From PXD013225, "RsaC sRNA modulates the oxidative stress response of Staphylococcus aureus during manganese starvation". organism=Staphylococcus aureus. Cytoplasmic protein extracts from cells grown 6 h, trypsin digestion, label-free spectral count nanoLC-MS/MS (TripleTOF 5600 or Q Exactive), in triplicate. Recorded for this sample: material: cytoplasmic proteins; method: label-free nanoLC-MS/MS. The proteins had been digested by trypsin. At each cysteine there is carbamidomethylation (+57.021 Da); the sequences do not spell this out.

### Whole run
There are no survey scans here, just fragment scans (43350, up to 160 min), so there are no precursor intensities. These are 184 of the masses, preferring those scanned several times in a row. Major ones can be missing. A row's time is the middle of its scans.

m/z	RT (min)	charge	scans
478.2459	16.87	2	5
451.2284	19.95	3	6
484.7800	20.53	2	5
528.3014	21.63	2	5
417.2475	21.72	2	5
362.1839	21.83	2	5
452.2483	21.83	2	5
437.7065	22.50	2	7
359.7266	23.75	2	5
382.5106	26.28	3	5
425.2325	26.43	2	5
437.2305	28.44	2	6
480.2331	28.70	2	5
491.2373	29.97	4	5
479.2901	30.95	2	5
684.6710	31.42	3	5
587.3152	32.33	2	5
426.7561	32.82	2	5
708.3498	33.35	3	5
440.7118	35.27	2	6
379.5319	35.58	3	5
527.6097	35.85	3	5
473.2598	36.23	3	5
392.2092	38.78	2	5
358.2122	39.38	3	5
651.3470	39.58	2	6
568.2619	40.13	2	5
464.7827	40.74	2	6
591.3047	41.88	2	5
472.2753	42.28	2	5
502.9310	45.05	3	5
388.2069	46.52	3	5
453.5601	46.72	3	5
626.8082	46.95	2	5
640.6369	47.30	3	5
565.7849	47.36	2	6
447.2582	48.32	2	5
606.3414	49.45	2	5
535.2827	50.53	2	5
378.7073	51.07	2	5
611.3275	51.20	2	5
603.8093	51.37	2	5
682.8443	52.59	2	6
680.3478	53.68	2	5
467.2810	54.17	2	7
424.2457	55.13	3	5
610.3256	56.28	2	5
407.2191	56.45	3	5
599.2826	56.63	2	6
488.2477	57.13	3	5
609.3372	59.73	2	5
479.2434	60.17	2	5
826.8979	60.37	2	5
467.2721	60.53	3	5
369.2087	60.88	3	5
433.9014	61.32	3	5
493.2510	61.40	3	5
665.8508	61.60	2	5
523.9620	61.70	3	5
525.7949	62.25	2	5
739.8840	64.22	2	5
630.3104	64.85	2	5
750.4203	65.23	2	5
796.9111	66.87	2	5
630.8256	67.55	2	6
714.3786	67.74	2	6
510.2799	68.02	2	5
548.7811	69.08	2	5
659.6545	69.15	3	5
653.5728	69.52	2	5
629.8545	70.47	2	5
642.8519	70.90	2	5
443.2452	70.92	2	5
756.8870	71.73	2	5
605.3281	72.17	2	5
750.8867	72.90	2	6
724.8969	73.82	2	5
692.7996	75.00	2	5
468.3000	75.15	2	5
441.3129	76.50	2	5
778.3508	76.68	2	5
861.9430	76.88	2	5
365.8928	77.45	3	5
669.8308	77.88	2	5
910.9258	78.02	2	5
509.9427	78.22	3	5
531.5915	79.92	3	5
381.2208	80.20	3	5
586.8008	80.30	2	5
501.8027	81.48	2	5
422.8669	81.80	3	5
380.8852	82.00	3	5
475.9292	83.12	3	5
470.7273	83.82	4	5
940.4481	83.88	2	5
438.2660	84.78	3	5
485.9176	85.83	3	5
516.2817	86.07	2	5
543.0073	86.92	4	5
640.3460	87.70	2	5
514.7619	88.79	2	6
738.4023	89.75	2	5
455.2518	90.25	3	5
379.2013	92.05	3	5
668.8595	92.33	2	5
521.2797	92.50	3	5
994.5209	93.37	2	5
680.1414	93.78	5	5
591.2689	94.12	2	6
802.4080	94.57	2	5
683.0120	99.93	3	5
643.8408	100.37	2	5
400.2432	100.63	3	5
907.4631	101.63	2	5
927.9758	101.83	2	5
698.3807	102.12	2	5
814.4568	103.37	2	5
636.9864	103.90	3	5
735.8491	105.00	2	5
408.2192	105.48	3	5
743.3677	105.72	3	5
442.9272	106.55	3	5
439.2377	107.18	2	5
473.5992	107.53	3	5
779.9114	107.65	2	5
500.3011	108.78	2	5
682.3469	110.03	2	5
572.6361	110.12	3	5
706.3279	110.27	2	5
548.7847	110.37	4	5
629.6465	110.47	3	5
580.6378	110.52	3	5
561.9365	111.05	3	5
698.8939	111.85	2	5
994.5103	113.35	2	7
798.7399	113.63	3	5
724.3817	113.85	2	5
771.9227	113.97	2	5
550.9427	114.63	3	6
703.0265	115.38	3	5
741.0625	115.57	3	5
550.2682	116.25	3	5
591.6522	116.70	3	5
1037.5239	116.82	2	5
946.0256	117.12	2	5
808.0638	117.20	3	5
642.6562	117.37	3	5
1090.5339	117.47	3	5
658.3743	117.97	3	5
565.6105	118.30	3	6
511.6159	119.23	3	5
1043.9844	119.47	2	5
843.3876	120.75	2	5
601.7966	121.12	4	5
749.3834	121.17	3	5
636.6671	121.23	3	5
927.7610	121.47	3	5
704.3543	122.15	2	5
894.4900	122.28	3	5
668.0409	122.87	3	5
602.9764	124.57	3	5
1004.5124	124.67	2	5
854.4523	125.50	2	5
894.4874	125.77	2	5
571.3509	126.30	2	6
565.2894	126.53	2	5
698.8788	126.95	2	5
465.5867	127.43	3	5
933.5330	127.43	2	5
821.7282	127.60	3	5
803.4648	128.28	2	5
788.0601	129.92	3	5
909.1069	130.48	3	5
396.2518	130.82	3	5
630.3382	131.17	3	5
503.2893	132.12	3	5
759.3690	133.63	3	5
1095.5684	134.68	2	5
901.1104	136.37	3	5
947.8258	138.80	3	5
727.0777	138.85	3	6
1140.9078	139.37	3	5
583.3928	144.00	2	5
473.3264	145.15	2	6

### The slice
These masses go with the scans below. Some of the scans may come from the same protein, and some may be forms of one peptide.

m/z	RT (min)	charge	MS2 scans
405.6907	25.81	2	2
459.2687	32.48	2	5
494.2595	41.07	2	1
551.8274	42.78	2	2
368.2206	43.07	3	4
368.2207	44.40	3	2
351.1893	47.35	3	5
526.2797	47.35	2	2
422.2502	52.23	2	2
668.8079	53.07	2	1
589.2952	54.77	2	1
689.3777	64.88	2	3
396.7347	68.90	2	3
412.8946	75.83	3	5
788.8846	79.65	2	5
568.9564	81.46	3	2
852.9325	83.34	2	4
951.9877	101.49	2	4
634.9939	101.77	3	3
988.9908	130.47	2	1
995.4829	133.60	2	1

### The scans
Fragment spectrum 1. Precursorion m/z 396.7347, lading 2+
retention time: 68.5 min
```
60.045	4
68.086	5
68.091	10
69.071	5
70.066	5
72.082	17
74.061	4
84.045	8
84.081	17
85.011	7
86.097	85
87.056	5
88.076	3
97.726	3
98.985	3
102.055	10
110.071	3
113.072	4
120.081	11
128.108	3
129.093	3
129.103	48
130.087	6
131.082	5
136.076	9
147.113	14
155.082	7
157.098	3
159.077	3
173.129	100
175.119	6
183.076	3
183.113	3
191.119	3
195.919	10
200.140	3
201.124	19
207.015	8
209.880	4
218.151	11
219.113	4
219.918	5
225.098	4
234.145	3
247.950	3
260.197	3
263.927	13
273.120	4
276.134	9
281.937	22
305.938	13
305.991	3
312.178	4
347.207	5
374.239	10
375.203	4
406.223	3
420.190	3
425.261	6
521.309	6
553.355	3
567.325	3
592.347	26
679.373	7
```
Leading candidate: SIAFGVAK (0.99)
From: Enoyl-[acyl-carrier-protein] reductase [NADPH] (A0A0J9X1X7)
Fragment matches: {"173.129": "a2", "86.097": "imm. L/I", "129.103": "y1-H2O", "592.347": "y6", "201.124": "b2", "72.082": "imm. V", "84.081": "imm. K-NH3", "147.113": "y1", "120.081": "imm. F", "218.151": "y2", "374.239": "y4", "276.134": "AFG internal", "521.309": "y5", "130.087": "y1-NH3", "375.203": "AFGV internal", "219.113": "AF internal", "60.045": "a1", "157.098": "GV internal", "183.113": "b2-H2O", "191.119": "AF-CO internal", "200.140": "y2-H2O"}

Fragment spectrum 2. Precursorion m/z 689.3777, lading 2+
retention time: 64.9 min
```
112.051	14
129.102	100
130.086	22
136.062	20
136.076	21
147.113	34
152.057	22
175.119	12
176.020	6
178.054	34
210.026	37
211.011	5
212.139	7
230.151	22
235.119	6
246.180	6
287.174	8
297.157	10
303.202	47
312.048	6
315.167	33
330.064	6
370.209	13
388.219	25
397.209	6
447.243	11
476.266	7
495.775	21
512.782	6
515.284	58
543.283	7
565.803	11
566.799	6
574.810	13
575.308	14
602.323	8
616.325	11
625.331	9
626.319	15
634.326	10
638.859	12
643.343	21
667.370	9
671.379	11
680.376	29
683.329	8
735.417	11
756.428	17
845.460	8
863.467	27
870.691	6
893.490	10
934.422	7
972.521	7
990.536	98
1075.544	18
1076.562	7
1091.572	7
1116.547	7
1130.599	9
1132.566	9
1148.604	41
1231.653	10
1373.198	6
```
Leading candidate: KTGYPVDNLRSK (0.50); else something else (0.50)
From: Protein-tyrosine-phosphatase (CV021_00245, A0A7Z1SG09), if the peptide is right
Fragment matches: {"129.102": "y1-H2O", "1148.604": "y10", "147.113": "y1", "315.167": "b6-NH3(2+)", "680.376": "precursor-H2O(2+)", "130.086": "y1-NH3", "230.151": "b2", "136.076": "imm. Y", "575.308": "y10(2+) isotope", "574.810": "y10(2+)", "565.803": "y10-H2O(2+)", "616.325": "b11(2+)", "1231.653": "b11", "1130.599": "y10-H2O", "625.331": "y11(2+)", "287.174": "b3", "212.139": "b2-H2O", "1091.572": "y9"}

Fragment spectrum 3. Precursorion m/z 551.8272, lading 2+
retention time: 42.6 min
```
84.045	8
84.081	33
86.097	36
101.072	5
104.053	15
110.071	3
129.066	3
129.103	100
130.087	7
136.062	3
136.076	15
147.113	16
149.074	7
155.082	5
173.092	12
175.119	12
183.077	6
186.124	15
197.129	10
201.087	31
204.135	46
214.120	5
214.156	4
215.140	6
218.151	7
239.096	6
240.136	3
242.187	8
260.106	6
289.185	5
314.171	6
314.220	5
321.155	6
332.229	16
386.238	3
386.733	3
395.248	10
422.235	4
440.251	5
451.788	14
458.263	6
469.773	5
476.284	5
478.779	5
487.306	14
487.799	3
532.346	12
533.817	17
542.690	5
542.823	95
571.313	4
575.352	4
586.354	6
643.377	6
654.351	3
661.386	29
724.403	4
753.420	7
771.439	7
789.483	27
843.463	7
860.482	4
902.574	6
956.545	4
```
Leading candidate: EAIKETVKGK (0.99)
From: Fructose-bisphosphate aldolase (fba, P67477)
Fragment matches: {"129.103": "y1-H2O", "542.823": "precursor-H2O(2+)", "204.135": "y2", "86.097": "imm. L/I", "84.081": "imm. K-NH3", "201.087": "b2", "661.386": "y6", "789.483": "y7", "147.113": "y1", "332.229": "y3", "186.124": "y2-H2O", "451.788": "y8(2+)", "487.306": "y9(2+)", "532.346": "y5", "173.092": "a2", "395.248": "y7(2+)", "242.187": "IK internal", "84.045": "imm. E-H2O", "130.087": "y1-NH3", "753.420": "b7-H2O", "458.263": "KETV internal", "183.077": "b2-H2O", "643.377": "y6-H2O", "902.574": "y8", "314.171": "b3", "314.220": "y3-H2O", "478.779": "b9(2+)", "469.773": "b9-H2O(2+)", "956.545": "b9", "571.313": "b5", "386.733": "y7-NH3(2+)", "654.351": "b6-H2O", "386.238": "y7-H2O(2+)"}

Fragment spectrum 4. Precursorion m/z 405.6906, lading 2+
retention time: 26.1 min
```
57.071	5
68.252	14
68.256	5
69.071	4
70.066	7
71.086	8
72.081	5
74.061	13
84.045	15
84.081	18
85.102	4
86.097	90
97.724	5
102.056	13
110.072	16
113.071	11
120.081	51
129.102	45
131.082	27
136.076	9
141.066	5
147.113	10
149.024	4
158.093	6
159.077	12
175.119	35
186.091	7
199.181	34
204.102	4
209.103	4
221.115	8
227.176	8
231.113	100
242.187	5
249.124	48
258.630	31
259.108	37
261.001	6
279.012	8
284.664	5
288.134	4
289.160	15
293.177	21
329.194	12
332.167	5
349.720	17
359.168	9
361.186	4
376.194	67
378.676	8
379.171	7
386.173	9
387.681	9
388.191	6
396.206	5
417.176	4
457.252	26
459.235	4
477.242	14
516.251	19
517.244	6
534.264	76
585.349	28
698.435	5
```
Leading candidate: EFGTSNR (0.99)
From: Fructose-bisphosphate aldolase (fba, P67477)
Fragment matches: {"534.264": "y5", "376.194": "y3", "120.081": "imm. F", "249.124": "a2", "259.108": "b2-H2O", "175.119": "y1", "258.630": "y5-H2O(2+)", "516.251": "y5-H2O", "289.160": "y2", "84.045": "imm. E-H2O", "477.242": "y4", "74.061": "imm. T", "102.056": "a1", "359.168": "y3-NH3", "158.093": "y1-NH3", "332.167": "y6-H2O(2+)", "459.235": "y4-H2O", "417.176": "b4-H2O"}
Another precursor seems to contribute: ILKQGPR, 2+, precursor 406.26. Ions: b2 227.176, y3 329.194, y4 457.252, y5 585.349, y6 698.435

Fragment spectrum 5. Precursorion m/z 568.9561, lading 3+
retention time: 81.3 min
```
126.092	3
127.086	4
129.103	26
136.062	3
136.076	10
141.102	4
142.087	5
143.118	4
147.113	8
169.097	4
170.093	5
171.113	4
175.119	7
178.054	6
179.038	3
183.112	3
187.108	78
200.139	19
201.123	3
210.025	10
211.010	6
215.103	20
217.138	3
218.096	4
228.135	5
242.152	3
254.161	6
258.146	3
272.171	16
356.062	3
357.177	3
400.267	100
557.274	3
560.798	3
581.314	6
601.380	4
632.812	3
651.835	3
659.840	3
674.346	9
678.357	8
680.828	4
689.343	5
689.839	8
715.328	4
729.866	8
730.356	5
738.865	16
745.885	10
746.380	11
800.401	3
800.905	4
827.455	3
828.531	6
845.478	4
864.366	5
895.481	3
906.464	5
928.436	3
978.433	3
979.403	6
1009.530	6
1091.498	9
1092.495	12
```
Leading candidate: DVLNNDKEVYDPRK (0.99)
From: Fructose-bisphosphate aldolase (fba, P67477)
Fragment matches: {"400.267": "y3", "187.108": "a2", "129.103": "y1-H2O", "215.103": "b2", "200.139": "LN-CO internal", "745.885": "y12(2+)", "136.076": "imm. Y", "678.357": "y5", "147.113": "y1", "254.161": "PR internal", "906.464": "y7", "228.135": "LN internal", "689.343": "y11(2+)", "680.828": "y11-NH3(2+)", "928.436": "b8", "258.146": "KE internal"}

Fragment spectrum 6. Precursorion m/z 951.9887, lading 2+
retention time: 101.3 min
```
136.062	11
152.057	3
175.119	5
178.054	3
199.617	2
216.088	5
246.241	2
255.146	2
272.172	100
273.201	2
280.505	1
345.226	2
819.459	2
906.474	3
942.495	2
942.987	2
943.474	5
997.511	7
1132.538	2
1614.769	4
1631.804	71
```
Leading candidate: AVRDVLNNDKEVYDPR (0.60); else something else (0.40)
From: Fructose-bisphosphate aldolase (fba, P67477), if the peptide is right
Fragment matches: {"272.172": "y2", "1631.804": "b14", "997.511": "b9", "943.474": "precursor-NH3(2+)", "175.119": "y1", "1614.769": "b14-NH3", "906.474": "y7", "942.987": "precursor-H2O(2+)", "255.146": "y2-NH3"}

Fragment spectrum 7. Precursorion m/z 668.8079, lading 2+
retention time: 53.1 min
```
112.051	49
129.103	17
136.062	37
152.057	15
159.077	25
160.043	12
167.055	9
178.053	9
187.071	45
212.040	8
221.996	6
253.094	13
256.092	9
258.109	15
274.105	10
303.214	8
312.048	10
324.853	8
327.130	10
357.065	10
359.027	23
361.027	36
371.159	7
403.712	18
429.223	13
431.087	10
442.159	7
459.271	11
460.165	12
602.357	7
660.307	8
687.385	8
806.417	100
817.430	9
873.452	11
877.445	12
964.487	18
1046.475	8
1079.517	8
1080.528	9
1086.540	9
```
Leading candidate: DAADSAPSFGDRK (0.99)
From: Delta-aminolevulinic acid dehydratase (hemB, P0C1R9)
Fragment matches: {"806.417": "y7", "187.071": "b2", "159.077": "a2", "403.712": "y7(2+)", "964.487": "y9", "129.103": "y1-H2O", "258.109": "b3", "460.165": "b5", "274.105": "ADS internal", "256.092": "ADS-H2O internal", "1080.528": "y10 isotope", "660.307": "PSFGDR internal", "303.214": "y2", "1079.517": "y10", "442.159": "b5-H2O", "371.159": "DSAP internal"}

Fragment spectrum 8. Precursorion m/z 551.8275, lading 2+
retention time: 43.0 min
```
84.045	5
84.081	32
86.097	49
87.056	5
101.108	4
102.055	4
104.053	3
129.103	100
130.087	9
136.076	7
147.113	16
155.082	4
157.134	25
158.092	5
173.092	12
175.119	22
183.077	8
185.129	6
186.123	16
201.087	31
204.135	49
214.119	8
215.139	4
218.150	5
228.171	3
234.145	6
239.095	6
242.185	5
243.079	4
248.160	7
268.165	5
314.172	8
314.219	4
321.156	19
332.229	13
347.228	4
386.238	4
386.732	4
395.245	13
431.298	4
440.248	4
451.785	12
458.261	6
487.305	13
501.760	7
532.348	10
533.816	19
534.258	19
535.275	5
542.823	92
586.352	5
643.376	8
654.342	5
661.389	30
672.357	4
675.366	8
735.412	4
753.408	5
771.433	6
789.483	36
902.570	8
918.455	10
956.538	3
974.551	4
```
The same precursor as scan 3 and at about the same time. Recurring here: scan 3's y3, y5, y6, y7, y7(2+), y8, y8(2+) and y9(2+).
Leading candidate: EAIKETVKGK (0.99)
From: Fructose-bisphosphate aldolase (fba, P67477)
Fragment matches: {"129.103": "y1-H2O", "542.823": "precursor-H2O(2+)", "204.135": "y2", "86.097": "imm. L/I", "789.483": "y7", "84.081": "imm. K-NH3", "201.087": "b2", "661.389": "y6", "157.134": "AI-CO internal", "186.123": "y2-H2O", "147.113": "y1", "395.245": "y7(2+)", "487.305": "y9(2+)", "332.229": "y3", "173.092": "a2", "451.785": "y8(2+)", "532.348": "y5", "130.087": "y1-NH3", "902.570": "y8", "183.077": "b2-H2O", "643.376": "y6-H2O", "314.172": "b3", "771.433": "b7", "185.129": "AI internal", "458.261": "KETV internal", "654.342": "b6-H2O", "242.185": "IK internal", "753.408": "b7-H2O", "84.045": "imm. E-H2O", "431.298": "y4", "672.357": "b6", "314.219": "y3-H2O", "386.238": "y7-H2O(2+)", "386.732": "y7-NH3(2+)", "101.108": "imm. K", "102.055": "a1", "956.538": "b9", "228.171": "VK internal"}

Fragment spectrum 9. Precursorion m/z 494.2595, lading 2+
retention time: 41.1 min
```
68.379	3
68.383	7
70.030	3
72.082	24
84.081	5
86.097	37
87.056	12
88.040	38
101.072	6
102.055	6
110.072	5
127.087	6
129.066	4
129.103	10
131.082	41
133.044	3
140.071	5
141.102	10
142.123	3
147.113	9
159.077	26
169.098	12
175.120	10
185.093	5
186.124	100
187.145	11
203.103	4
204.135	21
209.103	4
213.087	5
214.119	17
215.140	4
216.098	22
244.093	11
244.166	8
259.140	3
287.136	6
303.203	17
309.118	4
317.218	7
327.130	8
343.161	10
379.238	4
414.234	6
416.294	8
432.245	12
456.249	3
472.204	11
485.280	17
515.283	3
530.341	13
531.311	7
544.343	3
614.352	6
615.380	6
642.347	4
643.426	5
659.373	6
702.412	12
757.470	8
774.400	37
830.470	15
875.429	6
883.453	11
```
Leading candidate: NVDQVEVGK (0.99)
From: Enoyl-[acyl-carrier-protein] reductase [NADPH] (A0A0J9X1X7)
Fragment matches: {"186.124": "a2", "88.040": "imm. D", "774.400": "y7", "72.082": "imm. V", "204.135": "y2", "214.119": "b2", "303.203": "y3", "432.245": "y4", "87.056": "a1", "472.204": "DQVE internal", "343.161": "VDQ internal", "129.103": "y1-H2O", "147.113": "y1", "531.311": "y5", "101.072": "imm. Q", "659.373": "y6", "414.234": "y4-H2O", "102.055": "imm. E", "84.081": "imm. K-NH3", "642.347": "y6-NH3", "456.249": "QVEV internal"}

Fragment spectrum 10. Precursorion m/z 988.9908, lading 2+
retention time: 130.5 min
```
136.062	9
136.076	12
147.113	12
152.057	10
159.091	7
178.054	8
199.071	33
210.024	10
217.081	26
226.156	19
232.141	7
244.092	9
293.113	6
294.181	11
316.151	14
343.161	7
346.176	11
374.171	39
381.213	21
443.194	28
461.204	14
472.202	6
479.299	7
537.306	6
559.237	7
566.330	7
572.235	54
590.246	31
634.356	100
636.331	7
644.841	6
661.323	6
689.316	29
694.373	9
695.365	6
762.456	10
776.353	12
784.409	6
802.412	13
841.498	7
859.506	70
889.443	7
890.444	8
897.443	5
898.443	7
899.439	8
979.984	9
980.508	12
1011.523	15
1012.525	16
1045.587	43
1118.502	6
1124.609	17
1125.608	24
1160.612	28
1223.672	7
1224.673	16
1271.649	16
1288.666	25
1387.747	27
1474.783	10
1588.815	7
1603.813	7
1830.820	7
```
Leading candidate: [-17.0265]-QYVSEVQDWPKPGVSFK (0.99)
From: Adenine phosphoribosyltransferase (apt, P68780)
Fragment matches: {"634.356": "y6", "859.506": "y8", "572.235": "b5-H2O", "1045.587": "y9", "374.171": "b3", "199.071": "SE-H2O internal", "590.246": "b5", "689.316": "b6", "1160.612": "y10", "443.194": "b4-H2O", "1387.747": "y12", "217.081": "SE internal", "1288.666": "y11", "381.213": "y3", "226.156": "PK internal", "1271.649": "y11-NH3", "316.151": "VSE internal", "461.204": "b4", "802.412": "y14(2+)", "147.113": "y1", "136.076": "imm. Y", "346.176": "a3", "294.181": "y2", "762.456": "y7", "244.092": "QD internal", "979.984": "precursor-H2O(2+)", "694.373": "y12(2+)", "566.330": "PKPGVS internal", "479.299": "PKPGV internal", "841.498": "y8-H2O", "636.331": "y11-NH3(2+)", "343.161": "VQD internal", "159.091": "imm. W", "1603.813": "y14", "644.841": "y11(2+)", "661.323": "a6", "537.306": "y5", "472.202": "EVQD internal"}

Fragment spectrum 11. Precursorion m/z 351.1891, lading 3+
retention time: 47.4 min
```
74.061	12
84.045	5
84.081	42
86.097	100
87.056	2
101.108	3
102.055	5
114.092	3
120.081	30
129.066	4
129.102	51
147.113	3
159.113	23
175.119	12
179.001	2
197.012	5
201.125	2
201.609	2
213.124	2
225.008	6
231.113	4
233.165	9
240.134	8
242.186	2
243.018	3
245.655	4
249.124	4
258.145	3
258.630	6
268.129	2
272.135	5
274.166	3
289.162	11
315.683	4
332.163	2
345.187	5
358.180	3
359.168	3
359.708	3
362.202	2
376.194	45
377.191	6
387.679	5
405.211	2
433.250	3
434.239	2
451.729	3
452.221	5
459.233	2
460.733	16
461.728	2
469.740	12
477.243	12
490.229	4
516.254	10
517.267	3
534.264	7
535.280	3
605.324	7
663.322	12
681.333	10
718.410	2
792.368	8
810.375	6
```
Compared with scan 4, the neutral mass is about 241.18 Da heavier. Recurring here: scan 4's y1, y2, y3, y4 and y5.
Leading candidate: IKEFGTSNR (0.99)
From: Fructose-bisphosphate aldolase (fba, P67477)
Fragment matches: {"86.097": "imm. L/I", "376.194": "y3", "84.081": "imm. K-NH3", "120.081": "imm. F", "460.733": "y8-H2O(2+)", "74.061": "imm. T", "477.243": "y4", "175.119": "y1", "663.322": "y6-H2O", "469.740": "y8(2+)", "289.162": "y2", "681.333": "y6", "516.254": "y5-H2O", "240.134": "KE-H2O internal", "792.368": "y7-H2O", "534.264": "y5", "258.630": "y5-H2O(2+)", "810.375": "y7", "345.187": "precursor-H2O(3+)", "102.055": "imm. E", "84.045": "imm. E-H2O", "272.135": "y2-NH3", "258.145": "KE internal", "101.108": "imm. K", "358.180": "y3-H2O", "359.168": "y3-NH3", "459.233": "y4-H2O", "405.211": "KEF internal", "87.056": "imm. N", "242.186": "b2", "332.163": "y6-H2O(2+)"}

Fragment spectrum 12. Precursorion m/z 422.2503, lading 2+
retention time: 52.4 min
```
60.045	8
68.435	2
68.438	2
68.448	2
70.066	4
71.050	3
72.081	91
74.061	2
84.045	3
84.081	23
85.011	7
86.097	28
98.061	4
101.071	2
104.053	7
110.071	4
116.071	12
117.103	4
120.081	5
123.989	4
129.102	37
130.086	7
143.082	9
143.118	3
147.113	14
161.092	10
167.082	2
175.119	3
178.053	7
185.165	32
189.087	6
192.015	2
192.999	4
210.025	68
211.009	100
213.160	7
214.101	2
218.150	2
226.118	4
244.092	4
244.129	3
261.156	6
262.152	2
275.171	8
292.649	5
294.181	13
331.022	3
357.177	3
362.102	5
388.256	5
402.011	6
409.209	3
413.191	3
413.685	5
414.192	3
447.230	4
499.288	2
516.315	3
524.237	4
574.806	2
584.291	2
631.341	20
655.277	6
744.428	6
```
Leading candidate: VLDQLGAK (0.99)
From: Enoyl-[acyl-carrier-protein] reductase [NADPH] (A0A0J9X1X7)
Fragment matches: {"72.081": "imm. V", "129.102": "y1-H2O", "185.165": "a2", "86.097": "imm. L/I", "84.081": "imm. K-NH3", "631.341": "y6", "147.113": "y1", "275.171": "y3", "213.160": "b2", "130.086": "y1-NH3", "744.428": "y7", "388.256": "y4", "516.315": "y5", "357.177": "LDQ internal", "84.045": "imm. Q-NH3", "101.071": "imm. Q", "218.150": "y2", "499.288": "y5-NH3"}

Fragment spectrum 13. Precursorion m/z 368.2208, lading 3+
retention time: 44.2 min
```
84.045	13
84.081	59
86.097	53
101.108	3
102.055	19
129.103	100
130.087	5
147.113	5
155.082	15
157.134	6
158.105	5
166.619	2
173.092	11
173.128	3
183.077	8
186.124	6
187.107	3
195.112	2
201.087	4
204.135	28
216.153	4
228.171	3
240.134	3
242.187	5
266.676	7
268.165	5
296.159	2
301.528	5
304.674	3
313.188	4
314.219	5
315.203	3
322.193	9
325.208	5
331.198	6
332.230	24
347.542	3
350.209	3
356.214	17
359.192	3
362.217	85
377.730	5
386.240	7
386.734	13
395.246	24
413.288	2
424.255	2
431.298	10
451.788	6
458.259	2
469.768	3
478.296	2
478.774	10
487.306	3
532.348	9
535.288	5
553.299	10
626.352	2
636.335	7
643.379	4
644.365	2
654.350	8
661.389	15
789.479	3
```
The same neutral mass as scan 8, in a different charge state. The peaks in common include that scan's y3, y4, y5, y6, y7, y7(2+), y8(2+) and y9(2+).
Leading candidate: EAIKETVKGK (0.99)
From: Fructose-bisphosphate aldolase (fba, P67477)
Fragment matches: {"129.103": "y1-H2O", "362.217": "precursor-H2O(3+)", "84.081": "imm. K-NH3", "86.097": "imm. L/I", "204.135": "y2", "395.246": "y7(2+)", "332.230": "y3", "102.055": "a1", "661.389": "y6", "386.734": "y7-NH3(2+)", "84.045": "imm. E-H2O", "173.092": "a2", "431.298": "y4", "553.299": "b5-H2O", "478.774": "b9(2+)", "532.348": "y5", "322.193": "y6-H2O(2+)", "183.077": "b2-H2O", "654.350": "b6-H2O", "386.240": "y7-H2O(2+)", "266.676": "y5(2+)", "331.198": "y6(2+)", "186.124": "y2-H2O", "451.788": "y8(2+)", "314.219": "y3-H2O", "147.113": "y1", "158.105": "y3-NH3(2+)", "130.087": "y1-NH3", "242.187": "IK internal", "301.528": "y8(3+)", "325.208": "y9(3+)", "643.379": "y6-H2O", "201.087": "b2", "216.153": "y4(2+)", "101.108": "imm. K", "789.479": "y7", "228.171": "VK internal", "487.306": "y9(2+)", "315.203": "y3-NH3", "187.107": "y2-NH3", "359.192": "KET internal", "469.768": "b9-H2O(2+)", "458.259": "KETV internal", "424.255": "b4-H2O", "644.365": "y6-NH3", "166.619": "y3(2+)", "478.296": "y9-H2O(2+)", "296.159": "b3-H2O", "413.288": "y4-H2O"}

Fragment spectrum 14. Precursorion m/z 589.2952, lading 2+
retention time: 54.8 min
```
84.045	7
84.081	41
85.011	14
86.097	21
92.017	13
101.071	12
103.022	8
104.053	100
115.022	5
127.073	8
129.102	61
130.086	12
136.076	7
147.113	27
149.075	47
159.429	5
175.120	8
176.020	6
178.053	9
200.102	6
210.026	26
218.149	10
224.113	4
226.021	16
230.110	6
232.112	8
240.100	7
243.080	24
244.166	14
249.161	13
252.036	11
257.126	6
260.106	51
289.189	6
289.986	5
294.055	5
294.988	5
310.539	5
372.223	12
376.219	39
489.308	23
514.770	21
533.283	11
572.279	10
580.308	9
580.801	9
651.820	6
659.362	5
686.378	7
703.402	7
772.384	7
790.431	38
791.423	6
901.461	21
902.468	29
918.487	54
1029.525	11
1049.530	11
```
Leading candidate: MQQSDVISAAK (0.99)
From: HD domain-containing protein (D7S40_13130, A0A641A3I3)
Fragment matches: {"104.053": "imm. M", "129.102": "y1-H2O", "918.487": "y9", "260.106": "b2", "84.081": "imm. K-NH3", "376.219": "y4", "790.431": "y8", "147.113": "y1", "243.080": "b2-NH3", "489.308": "y5", "86.097": "imm. L/I", "514.770": "y10-H2O(2+)", "901.461": "y9-NH3", "101.071": "imm. Q", "130.086": "y1-NH3", "1029.525": "y10-NH3", "218.149": "y2", "232.112": "a2", "84.045": "imm. Q-NH3", "703.402": "y7", "686.378": "y7-NH3", "257.126": "QQ internal", "289.189": "y3"}

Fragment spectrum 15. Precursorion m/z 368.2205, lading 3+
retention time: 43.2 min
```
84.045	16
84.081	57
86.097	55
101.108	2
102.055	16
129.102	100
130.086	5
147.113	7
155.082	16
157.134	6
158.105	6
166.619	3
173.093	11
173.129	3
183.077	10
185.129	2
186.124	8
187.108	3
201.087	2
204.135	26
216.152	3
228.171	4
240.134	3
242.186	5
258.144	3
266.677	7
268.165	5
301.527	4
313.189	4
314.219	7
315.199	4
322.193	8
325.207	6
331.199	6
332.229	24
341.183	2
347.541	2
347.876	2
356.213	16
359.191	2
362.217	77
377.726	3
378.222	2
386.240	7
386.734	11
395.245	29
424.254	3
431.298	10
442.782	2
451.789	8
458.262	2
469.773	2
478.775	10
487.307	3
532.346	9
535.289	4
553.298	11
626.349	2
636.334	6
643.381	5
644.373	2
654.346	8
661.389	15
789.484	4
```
The same neutral mass as scan 3, at another charge. The peaks in common include scan 3's y2, y3, y5, y6, y7, y7(2+), y8(2+) and y9(2+).
Leading candidate: EAIKETVKGK (0.99)
From: Fructose-bisphosphate aldolase (fba, P67477)
Fragment matches: {"129.102": "y1-H2O", "362.217": "precursor-H2O(3+)", "84.081": "imm. K-NH3", "86.097": "imm. L/I", "395.245": "y7(2+)", "204.135": "y2", "332.229": "y3", "102.055": "a1", "84.045": "imm. E-H2O", "661.389": "y6", "553.298": "b5-H2O", "386.734": "y7-NH3(2+)", "173.093": "a2", "431.298": "y4", "478.775": "b9(2+)", "183.077": "b2-H2O", "532.346": "y5", "322.193": "y6-H2O(2+)", "654.346": "b6-H2O", "451.789": "y8(2+)", "186.124": "y2-H2O", "386.240": "y7-H2O(2+)", "147.113": "y1", "314.219": "y3-H2O", "266.677": "y5(2+)", "325.207": "y9(3+)", "158.105": "y3-NH3(2+)", "157.134": "AI-CO internal", "331.199": "y6(2+)", "130.086": "y1-NH3", "242.186": "IK internal", "643.381": "y6-H2O", "789.484": "y7", "301.527": "y8(3+)", "228.171": "VK internal", "216.152": "y4(2+)", "487.307": "y9(2+)", "187.108": "y2-NH3", "424.254": "b4-H2O", "166.619": "y3(2+)", "240.134": "KE-H2O internal", "258.144": "KE internal", "359.191": "KET internal", "101.108": "imm. K", "341.183": "KET-H2O internal", "185.129": "AI internal", "469.773": "b9-H2O(2+)", "201.087": "b2", "442.782": "y8-H2O(2+)", "458.262": "KETV internal"}

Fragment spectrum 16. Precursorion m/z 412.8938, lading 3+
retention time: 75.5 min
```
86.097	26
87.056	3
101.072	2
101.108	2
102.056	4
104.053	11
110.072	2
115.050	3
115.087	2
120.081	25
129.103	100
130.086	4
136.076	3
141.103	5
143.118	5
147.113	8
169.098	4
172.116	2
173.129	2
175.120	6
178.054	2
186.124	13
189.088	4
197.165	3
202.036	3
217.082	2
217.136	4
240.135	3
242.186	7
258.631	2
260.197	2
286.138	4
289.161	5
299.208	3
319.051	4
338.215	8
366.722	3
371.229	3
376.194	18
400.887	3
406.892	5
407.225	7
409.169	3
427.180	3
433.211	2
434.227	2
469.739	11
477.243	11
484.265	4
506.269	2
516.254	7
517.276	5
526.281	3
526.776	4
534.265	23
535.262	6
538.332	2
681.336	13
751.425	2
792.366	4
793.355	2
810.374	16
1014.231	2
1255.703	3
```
Relative to scan 11, this peptide measures about 185.11 Da heavier. Recurring here: scan 11's y1, y2, y3, y4, y5, y6, y7 and y8(2+).
Leading candidate: GKIKEFGTSNR (0.99)
From: Fructose-bisphosphate aldolase (fba, P67477)
Fragment matches: {"86.097": "imm. L/I", "120.081": "imm. F", "534.265": "y5", "376.194": "y3", "810.374": "y7", "681.336": "y6", "186.124": "b2", "477.243": "y4", "469.739": "y8(2+)", "242.186": "KI internal", "407.225": "precursor-NH3(3+)", "516.254": "y5-H2O", "175.120": "y1", "289.161": "y2", "141.103": "b3-H2O(2+)", "517.276": "y9-H2O(2+)", "406.892": "precursor-H2O(3+)", "102.056": "imm. E", "189.088": "TS internal", "792.366": "y7-H2O", "169.098": "b2-NH3", "87.056": "imm. N", "526.281": "y9(2+)", "299.208": "b3", "371.229": "IKE internal", "538.332": "b5-H2O", "793.355": "y7-NH3", "101.108": "imm. K", "258.631": "y5-H2O(2+)"}

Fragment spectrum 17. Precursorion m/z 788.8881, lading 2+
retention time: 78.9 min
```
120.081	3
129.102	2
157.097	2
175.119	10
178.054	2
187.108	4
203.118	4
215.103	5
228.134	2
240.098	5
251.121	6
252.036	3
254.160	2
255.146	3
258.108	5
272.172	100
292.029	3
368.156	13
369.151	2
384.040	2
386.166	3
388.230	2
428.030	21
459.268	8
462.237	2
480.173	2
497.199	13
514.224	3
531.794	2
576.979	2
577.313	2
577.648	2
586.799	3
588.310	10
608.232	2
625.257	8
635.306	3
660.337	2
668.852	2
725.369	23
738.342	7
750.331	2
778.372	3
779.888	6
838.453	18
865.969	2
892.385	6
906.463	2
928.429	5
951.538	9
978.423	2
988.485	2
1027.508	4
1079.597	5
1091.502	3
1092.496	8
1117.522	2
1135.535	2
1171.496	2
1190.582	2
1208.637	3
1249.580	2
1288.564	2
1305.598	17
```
Compared with scan 5, this peptide measures about 128.08 Da lighter. Recurring here: that scan's b2 and b8. Moved by the same mass: that scan's y7 to 778.372 (y6 here).
Leading candidate: DVLNNDKEVYDPR (0.99)
From: Fructose-bisphosphate aldolase (fba, P67477)
Fragment matches: {"272.172": "y2", "1305.598": "b11", "175.119": "y1", "779.888": "precursor-H2O(2+)", "215.103": "b2", "928.429": "b8", "187.108": "a2", "1027.508": "b9", "255.146": "y2-NH3", "778.372": "y6", "906.463": "y7", "228.134": "LN internal", "1190.582": "b10", "1249.580": "y10", "1288.564": "b11-NH3", "1117.522": "y9-H2O", "1135.535": "y9", "254.160": "y2-H2O"}

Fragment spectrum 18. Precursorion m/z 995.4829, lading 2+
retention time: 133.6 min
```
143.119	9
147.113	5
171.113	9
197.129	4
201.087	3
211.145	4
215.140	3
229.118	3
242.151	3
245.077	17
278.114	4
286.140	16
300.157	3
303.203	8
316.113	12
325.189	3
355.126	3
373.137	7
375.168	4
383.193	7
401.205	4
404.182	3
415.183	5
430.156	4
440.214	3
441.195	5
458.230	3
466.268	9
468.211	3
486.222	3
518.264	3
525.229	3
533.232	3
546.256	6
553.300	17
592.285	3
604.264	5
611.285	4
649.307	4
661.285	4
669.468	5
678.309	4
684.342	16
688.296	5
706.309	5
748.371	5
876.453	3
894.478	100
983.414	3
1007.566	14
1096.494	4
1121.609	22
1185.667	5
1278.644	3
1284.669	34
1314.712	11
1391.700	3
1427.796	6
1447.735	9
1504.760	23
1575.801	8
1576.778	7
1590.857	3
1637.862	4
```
Leading candidate: GLDEAGYYNIPIMSYGVK (0.99)
From: Delta-aminolevulinic acid dehydratase (hemB, P0C1R9)
Fragment matches: {"894.478": "y8", "1284.669": "y11", "1504.760": "y13", "1121.609": "y10", "245.077": "DE internal", "553.300": "y5", "684.342": "y6", "286.140": "b3", "1007.566": "y9", "316.113": "DEA internal", "1447.735": "y12", "466.268": "y4", "143.119": "a2", "171.113": "b2", "303.203": "y3", "1575.801": "y14", "373.137": "DEAG internal", "688.296": "b7-H2O", "706.309": "b7", "415.183": "b4", "147.113": "y1", "649.307": "PIMSYG internal", "211.145": "IP internal", "1096.494": "b10", "278.114": "YN internal", "678.309": "a7", "525.229": "b6-H2O", "486.222": "b5", "468.211": "b5-H2O", "458.230": "a5", "229.118": "LD internal", "592.285": "PIMSY internal", "983.414": "b9", "325.189": "NIP internal", "201.087": "EA internal"}

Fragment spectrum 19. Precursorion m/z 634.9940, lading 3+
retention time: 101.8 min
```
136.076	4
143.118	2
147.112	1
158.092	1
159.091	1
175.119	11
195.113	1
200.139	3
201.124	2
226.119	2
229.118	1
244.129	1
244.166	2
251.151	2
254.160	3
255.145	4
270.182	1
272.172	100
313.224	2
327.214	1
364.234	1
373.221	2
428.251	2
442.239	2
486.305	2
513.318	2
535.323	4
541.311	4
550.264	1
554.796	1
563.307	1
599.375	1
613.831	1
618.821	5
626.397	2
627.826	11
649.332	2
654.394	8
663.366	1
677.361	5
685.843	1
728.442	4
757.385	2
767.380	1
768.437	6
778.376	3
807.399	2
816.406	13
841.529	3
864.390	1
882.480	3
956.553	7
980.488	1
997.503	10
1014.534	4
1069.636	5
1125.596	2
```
Relative to scan 17, this peptide measures about 326.20 Da heavier. Recurring here: scan 17's y1, y2 and y6. Moved by the same mass: scan 17's b2 to 541.311 (b5 here).
Leading candidate: AVRDVLNNDKEVYDPR (0.99)
From: Fructose-bisphosphate aldolase (fba, P67477)
Fragment matches: {"272.172": "y2", "816.406": "b14(2+)", "175.119": "y1", "627.826": "b11(2+)", "997.503": "b9", "654.394": "b6", "768.437": "b7", "618.821": "b11-H2O(2+)", "677.361": "b12(2+)", "541.311": "b5", "255.145": "y2-NH3", "136.076": "imm. Y", "778.376": "y6", "882.480": "b8", "254.160": "y2-H2O", "442.239": "b4", "807.399": "b14-H2O(2+)", "1125.596": "b10", "626.397": "a6", "143.118": "a2", "649.332": "y5", "513.318": "a5", "201.124": "EV-CO internal", "980.488": "b9-NH3", "229.118": "EV internal", "554.796": "b10-NH3(2+)", "244.129": "DK internal", "563.307": "b10(2+)", "327.214": "b3", "158.092": "y1-NH3", "550.264": "y4"}

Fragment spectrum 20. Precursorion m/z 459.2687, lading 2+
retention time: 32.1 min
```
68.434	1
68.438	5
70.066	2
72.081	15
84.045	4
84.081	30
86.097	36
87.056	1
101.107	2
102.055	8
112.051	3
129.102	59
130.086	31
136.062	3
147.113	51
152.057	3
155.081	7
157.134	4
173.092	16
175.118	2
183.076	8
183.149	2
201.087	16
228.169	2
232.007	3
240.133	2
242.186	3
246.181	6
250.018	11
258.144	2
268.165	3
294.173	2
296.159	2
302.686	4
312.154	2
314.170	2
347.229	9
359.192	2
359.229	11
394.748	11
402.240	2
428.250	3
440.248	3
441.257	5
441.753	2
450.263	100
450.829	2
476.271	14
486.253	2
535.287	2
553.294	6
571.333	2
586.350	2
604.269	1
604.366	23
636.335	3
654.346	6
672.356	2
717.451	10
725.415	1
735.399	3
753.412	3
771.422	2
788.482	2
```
Against scan 15, this peptide measures about 185.12 Da lighter. The peaks in common include that scan's b2 and y1. Shifted by that mass, divided by the ion's charge: scan 15's y4 to 246.181 (y2 here), y5 to 347.229 (y3 here), y6 to 476.271 (y4 here), y7 to 604.366 (y5 here), y7(2+) to 302.686 (y5(2+) here).
Leading candidate: EAIKETVK (0.99)
From: Fructose-bisphosphate aldolase (fba, P67477)
Fragment matches: {"450.263": "precursor-H2O(2+)", "129.102": "y1-H2O", "147.113": "y1", "86.097": "imm. L/I", "130.086": "y1-NH3", "84.081": "imm. K-NH3", "604.366": "y5", "201.087": "b2", "173.092": "a2", "72.081": "imm. V", "476.271": "y4", "359.229": "y6(2+)", "394.748": "y7(2+)", "717.451": "y6", "347.229": "y3", "183.076": "b2-H2O", "102.055": "a1", "553.294": "b5-H2O", "654.346": "b6-H2O", "246.181": "y2", "302.686": "y5(2+)", "84.045": "imm. E-H2O", "753.412": "b7-H2O", "242.186": "IK internal", "294.173": "y5-NH3(2+)", "258.144": "KE internal", "101.107": "imm. K", "314.170": "b3", "672.356": "b6", "586.350": "y5-H2O", "296.159": "b3-H2O", "771.422": "b7", "359.192": "KET internal", "240.133": "KE-H2O internal", "788.482": "y7", "228.169": "y2-H2O"}

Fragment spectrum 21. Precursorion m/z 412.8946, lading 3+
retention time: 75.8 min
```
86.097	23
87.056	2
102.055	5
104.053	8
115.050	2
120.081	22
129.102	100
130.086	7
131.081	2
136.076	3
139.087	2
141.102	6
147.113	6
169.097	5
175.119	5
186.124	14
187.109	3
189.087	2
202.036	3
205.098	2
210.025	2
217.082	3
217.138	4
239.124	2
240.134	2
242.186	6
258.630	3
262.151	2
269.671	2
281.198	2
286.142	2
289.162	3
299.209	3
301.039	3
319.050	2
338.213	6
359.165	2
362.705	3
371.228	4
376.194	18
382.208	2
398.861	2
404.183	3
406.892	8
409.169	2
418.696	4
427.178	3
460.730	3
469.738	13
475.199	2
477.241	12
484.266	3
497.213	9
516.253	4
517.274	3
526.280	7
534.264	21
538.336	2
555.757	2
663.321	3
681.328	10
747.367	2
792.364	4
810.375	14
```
Same precursor as scan 16 and at about the same time. Recurring here: scan 16's y2, y3, y4, y5, y6, y7, y8(2+) and y9(2+).
Leading candidate: GKIKEFGTSNR (0.99)
From: Fructose-bisphosphate aldolase (fba, P67477)
Fragment matches: {"86.097": "imm. L/I", "120.081": "imm. F", "534.264": "y5", "376.194": "y3", "810.375": "y7", "186.124": "b2", "469.738": "y8(2+)", "477.241": "y4", "681.328": "y6", "406.892": "precursor-H2O(3+)", "526.280": "y9(2+)", "242.186": "KI internal", "141.102": "b3-H2O(2+)", "175.119": "y1", "102.055": "imm. E", "169.097": "b2-NH3", "371.228": "IKE internal", "792.364": "y7-H2O", "516.253": "y5-H2O", "299.209": "b3", "517.274": "y9-H2O(2+)", "258.630": "y5-H2O(2+)", "289.162": "y2", "663.321": "y6-H2O", "460.730": "y8-H2O(2+)", "87.056": "imm. N", "189.087": "TS internal", "538.336": "b5-H2O", "239.124": "y4(2+)", "359.165": "y3-NH3", "205.098": "FG internal", "281.198": "b3-H2O", "269.671": "b5-H2O(2+)"}

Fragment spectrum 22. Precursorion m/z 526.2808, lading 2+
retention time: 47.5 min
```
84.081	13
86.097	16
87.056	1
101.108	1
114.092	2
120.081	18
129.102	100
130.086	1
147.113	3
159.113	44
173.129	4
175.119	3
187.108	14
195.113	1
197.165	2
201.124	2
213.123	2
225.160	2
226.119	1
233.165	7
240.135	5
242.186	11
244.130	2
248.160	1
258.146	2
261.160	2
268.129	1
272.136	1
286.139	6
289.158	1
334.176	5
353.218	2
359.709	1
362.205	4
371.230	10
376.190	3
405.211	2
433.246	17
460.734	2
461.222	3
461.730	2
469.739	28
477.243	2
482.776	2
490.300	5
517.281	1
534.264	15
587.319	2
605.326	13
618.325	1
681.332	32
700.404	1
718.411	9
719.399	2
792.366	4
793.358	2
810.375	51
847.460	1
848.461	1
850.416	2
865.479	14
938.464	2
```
The same neutral mass as scan 11, in a different charge state and at about the same time. The peaks in common include that scan's b2, y1, y3, y4, y5, y6, y7 and y8(2+).
Leading candidate: IKEFGTSNR (0.99)
From: Fructose-bisphosphate aldolase (fba, P67477)
Fragment matches: {"810.375": "y7", "681.332": "y6", "469.739": "y8(2+)", "120.081": "imm. F", "86.097": "imm. L/I", "534.264": "y5", "84.081": "imm. K-NH3", "242.186": "b2", "371.230": "b3", "240.135": "KE-H2O internal", "792.366": "y7-H2O", "461.222": "y8-NH3(2+)", "376.190": "y3", "175.119": "y1", "938.464": "y8", "477.243": "y4", "225.160": "b2-NH3", "460.734": "y8-H2O(2+)", "405.211": "KEF internal", "353.218": "b3-H2O", "258.146": "KE internal", "101.108": "imm. K", "87.056": "imm. N", "272.136": "y2-NH3"}
Another precursor seems to contribute: SVFIDKNTK, 2+, precursor 526.29. Ions: y1 147.113, b2 187.108, y2 248.160, b3 334.176, y3 362.205, y4 490.300, y5 605.326, y6 718.411, y7 865.479

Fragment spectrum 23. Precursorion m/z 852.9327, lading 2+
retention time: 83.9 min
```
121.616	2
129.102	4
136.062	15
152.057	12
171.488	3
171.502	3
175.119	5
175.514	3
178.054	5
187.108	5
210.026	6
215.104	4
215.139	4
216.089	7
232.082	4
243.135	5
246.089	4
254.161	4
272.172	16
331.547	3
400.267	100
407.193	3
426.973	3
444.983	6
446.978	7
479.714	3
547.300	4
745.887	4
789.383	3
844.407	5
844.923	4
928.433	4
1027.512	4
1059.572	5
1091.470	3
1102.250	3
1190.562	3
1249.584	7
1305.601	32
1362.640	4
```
Same neutral mass as scan 5, at another charge, but 3 min later. Recurring here: that scan's b2, b8, y3 and y12(2+).
Leading candidate: DVLNNDKEVYDPRK (0.90)
From: Fructose-bisphosphate aldolase (fba, P67477)
Fragment matches: {"400.267": "y3", "1305.601": "b11", "187.108": "a2", "844.407": "precursor-NH3(2+)", "745.887": "y12(2+)", "129.102": "y1-H2O", "1027.512": "b9", "215.104": "b2", "928.433": "b8", "254.161": "PR internal", "1190.562": "b10"}

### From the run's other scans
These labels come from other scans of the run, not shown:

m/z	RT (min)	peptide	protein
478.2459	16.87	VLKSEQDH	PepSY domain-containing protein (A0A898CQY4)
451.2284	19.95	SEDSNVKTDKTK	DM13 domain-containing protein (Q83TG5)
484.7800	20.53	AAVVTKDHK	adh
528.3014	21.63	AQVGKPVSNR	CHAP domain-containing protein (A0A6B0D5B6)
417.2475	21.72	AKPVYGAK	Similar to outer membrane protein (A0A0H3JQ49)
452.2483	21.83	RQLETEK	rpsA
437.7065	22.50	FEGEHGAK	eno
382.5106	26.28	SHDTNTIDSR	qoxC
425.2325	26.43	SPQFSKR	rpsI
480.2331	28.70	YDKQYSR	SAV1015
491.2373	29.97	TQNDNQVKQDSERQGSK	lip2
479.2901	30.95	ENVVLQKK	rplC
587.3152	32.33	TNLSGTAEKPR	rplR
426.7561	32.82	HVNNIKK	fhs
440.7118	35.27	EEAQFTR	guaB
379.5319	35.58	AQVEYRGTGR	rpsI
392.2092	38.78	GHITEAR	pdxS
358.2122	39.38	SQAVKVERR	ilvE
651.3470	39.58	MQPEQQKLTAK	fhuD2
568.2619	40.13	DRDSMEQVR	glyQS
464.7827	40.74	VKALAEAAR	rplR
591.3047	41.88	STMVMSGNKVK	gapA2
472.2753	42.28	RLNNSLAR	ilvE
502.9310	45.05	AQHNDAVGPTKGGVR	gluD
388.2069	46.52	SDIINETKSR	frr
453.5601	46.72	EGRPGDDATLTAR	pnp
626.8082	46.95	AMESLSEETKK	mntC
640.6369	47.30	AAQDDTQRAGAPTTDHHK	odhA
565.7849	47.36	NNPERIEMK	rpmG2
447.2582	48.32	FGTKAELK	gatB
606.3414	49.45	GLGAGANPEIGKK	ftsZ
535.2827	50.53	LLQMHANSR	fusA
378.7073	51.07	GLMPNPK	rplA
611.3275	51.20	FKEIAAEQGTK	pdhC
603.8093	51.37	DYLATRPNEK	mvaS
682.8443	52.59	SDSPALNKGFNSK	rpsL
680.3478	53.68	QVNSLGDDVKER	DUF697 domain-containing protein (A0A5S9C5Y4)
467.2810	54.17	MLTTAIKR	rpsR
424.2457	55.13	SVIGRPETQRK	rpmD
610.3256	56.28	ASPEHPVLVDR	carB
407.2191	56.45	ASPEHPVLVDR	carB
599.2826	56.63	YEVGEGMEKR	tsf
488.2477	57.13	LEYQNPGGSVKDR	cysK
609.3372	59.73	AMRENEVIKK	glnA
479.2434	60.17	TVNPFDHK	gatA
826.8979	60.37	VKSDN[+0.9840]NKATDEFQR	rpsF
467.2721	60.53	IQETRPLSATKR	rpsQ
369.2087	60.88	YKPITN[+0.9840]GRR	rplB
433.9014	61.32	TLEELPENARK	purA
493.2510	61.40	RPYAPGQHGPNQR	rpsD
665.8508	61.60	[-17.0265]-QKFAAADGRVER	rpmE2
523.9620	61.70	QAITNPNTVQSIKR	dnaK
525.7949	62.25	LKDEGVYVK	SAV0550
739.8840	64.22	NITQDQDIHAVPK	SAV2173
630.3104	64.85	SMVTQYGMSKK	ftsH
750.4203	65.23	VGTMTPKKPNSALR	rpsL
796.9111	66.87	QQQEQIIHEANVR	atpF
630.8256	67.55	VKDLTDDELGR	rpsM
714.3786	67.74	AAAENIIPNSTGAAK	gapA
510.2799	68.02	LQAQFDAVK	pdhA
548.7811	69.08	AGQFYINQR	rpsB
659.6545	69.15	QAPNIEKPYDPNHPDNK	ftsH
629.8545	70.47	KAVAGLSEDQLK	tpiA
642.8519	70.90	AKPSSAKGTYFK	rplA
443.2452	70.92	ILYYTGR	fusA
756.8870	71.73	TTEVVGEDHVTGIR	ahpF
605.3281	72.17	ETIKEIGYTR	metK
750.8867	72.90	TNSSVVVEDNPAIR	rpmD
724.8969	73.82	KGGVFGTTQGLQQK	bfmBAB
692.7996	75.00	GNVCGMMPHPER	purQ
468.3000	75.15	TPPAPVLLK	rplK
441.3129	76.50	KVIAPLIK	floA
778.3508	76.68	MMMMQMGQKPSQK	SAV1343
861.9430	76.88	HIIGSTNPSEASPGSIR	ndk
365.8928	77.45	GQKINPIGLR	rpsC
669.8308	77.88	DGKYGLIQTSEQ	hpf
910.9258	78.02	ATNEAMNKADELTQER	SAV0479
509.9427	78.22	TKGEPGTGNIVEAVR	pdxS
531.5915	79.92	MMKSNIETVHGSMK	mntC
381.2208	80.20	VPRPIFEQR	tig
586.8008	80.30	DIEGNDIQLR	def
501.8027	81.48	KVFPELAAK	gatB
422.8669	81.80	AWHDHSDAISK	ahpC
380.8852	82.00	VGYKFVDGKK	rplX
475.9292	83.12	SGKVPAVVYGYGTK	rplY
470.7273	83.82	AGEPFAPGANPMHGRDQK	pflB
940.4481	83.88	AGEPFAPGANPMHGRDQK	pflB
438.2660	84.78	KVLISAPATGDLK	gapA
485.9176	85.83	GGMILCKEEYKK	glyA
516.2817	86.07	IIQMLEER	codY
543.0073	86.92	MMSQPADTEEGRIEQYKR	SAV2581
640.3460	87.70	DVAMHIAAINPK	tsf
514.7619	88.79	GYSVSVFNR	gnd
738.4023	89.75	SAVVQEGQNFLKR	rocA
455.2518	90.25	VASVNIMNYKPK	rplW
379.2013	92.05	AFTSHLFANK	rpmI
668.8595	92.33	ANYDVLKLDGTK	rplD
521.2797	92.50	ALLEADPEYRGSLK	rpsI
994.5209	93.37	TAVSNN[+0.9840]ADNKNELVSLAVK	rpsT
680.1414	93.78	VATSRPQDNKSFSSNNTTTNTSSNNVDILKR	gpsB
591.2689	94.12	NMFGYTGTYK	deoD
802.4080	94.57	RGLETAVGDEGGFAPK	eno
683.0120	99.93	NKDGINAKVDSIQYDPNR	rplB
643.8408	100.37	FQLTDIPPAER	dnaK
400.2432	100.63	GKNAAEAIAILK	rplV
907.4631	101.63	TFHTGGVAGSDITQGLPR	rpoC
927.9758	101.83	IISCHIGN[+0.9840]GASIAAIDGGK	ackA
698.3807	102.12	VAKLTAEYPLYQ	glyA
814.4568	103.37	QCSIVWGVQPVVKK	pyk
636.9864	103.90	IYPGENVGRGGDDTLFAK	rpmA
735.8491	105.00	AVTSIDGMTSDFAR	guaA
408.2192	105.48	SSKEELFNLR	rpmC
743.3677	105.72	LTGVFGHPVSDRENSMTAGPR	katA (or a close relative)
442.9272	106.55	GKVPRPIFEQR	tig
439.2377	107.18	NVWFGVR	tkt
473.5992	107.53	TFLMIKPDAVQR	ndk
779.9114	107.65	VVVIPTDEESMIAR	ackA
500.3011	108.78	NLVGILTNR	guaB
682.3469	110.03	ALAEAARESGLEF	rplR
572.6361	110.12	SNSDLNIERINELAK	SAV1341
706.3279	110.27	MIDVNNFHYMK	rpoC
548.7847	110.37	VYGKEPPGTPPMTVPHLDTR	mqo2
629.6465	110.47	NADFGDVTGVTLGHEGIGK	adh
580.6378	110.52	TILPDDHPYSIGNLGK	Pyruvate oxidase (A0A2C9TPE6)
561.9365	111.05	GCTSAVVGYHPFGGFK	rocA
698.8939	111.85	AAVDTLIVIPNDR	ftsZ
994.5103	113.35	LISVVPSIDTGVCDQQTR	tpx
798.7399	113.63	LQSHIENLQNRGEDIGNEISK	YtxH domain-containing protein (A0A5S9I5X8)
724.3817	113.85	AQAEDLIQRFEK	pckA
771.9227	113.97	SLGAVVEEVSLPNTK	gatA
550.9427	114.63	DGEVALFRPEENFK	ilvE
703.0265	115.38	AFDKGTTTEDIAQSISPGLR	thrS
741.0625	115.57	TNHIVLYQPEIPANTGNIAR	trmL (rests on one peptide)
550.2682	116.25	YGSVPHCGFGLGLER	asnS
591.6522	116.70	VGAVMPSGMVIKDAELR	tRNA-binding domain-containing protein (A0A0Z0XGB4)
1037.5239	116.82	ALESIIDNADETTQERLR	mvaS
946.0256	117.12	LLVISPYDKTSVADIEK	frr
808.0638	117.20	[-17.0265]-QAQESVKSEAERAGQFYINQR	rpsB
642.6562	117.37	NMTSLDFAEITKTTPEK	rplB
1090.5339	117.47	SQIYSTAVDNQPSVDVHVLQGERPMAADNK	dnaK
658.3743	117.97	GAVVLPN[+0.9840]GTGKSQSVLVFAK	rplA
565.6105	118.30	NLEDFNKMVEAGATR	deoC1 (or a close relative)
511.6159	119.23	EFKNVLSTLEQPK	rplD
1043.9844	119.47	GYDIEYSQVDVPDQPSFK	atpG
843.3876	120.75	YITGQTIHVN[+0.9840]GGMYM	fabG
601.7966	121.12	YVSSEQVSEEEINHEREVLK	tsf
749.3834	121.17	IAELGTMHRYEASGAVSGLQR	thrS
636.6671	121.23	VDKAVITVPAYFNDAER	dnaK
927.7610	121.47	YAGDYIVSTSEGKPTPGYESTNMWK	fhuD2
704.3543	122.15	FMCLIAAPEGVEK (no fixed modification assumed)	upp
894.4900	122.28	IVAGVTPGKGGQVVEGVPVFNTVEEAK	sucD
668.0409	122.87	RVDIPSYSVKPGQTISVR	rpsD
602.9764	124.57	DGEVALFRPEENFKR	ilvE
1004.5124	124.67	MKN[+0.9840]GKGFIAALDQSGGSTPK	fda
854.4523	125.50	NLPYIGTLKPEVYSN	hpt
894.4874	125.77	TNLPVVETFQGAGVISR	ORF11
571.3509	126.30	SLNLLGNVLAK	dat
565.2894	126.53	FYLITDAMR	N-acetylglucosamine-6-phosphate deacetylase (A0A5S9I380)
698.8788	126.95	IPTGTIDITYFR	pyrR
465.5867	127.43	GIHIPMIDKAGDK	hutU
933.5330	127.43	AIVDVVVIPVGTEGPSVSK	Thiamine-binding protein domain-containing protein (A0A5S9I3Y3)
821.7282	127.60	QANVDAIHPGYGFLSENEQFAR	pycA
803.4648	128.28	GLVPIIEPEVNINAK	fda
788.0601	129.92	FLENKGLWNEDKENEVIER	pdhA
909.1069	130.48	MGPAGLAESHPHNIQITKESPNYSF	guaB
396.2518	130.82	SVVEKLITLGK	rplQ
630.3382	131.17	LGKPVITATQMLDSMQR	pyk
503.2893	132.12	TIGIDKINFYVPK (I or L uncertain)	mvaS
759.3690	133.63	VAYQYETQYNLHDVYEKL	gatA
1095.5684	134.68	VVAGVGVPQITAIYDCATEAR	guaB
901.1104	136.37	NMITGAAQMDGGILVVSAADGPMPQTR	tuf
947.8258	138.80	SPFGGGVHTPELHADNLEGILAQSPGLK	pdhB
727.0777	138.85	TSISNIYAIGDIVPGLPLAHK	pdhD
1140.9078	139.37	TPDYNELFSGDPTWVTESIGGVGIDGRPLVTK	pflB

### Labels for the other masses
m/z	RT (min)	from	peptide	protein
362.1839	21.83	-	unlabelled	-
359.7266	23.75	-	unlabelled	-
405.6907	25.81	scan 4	EFGTSNR	fba
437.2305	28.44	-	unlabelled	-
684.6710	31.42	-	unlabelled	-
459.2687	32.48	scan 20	EAIKETVK	fba
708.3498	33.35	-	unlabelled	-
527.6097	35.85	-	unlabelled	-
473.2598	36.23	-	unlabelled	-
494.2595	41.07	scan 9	NVDQVEVGK	Enoyl-[acyl-carrier-protein] reductase [NADPH] (A0A0J9X1X7)
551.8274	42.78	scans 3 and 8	EAIKETVKGK	fba
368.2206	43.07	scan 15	EAIKETVKGK	fba
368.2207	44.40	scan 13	EAIKETVKGK	fba
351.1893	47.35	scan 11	IKEFGTSNR	fba
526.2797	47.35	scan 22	IKEFGTSNR	fba
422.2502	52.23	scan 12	VLDQLGAK	Enoyl-[acyl-carrier-protein] reductase [NADPH] (A0A0J9X1X7)
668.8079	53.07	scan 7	DAADSAPSFGDRK	hemB
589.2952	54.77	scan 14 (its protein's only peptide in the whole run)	MQQSDVISAAK	HD domain-containing protein (A0A641A3I3) (rests on one peptide)
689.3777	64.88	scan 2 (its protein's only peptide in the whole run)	KTGYPVDNLRSK (uncertain)	Protein-tyrosine-phosphatase (A0A7Z1SG09), if the peptide is right (rests on one peptide)
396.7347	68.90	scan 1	SIAFGVAK	Enoyl-[acyl-carrier-protein] reductase [NADPH] (A0A0J9X1X7)
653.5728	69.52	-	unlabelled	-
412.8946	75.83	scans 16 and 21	GKIKEFGTSNR	fba
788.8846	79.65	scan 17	DVLNNDKEVYDPR	fba
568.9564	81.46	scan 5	DVLNNDKEVYDPRK	fba
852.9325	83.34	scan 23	DVLNNDKEVYDPRK	fba
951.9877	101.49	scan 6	AVRDVLNNDKEVYDPR (uncertain)	fba, if the peptide is right
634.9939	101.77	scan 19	AVRDVLNNDKEVYDPR	fba
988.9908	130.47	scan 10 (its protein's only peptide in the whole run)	[-17.0265]-QYVSEVQDWPKPGVSFK	apt (rests on one peptide)
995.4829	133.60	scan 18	GLDEAGYYNIPIMSYGVK	hemB
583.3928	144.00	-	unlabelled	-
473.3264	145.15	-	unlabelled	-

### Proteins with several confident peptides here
- Scans 1, 9 and 12: 3 peptides of Enoyl-[acyl-carrier-protein] reductase [NADPH] (A0A0J9X1X7). These scans cover residues 36-51 and 237-245 of its 273 residues.
- Scans 3, 4, 5, 8, 11, 13, 15, 16, 17, 19, 20, 21, 22 and 23: 8 peptides of Fructose-bisphosphate aldolase (fba, P67477). These scans cover residues 243-259 and 266-284 of its 286 residues. Scan 6 may belong here too.
- Scans 7 and 18: 2 peptides of Delta-aminolevulinic acid dehydratase (hemB, P0C1R9). These scans cover residues 178-195 and 206-218 of its 323 residues.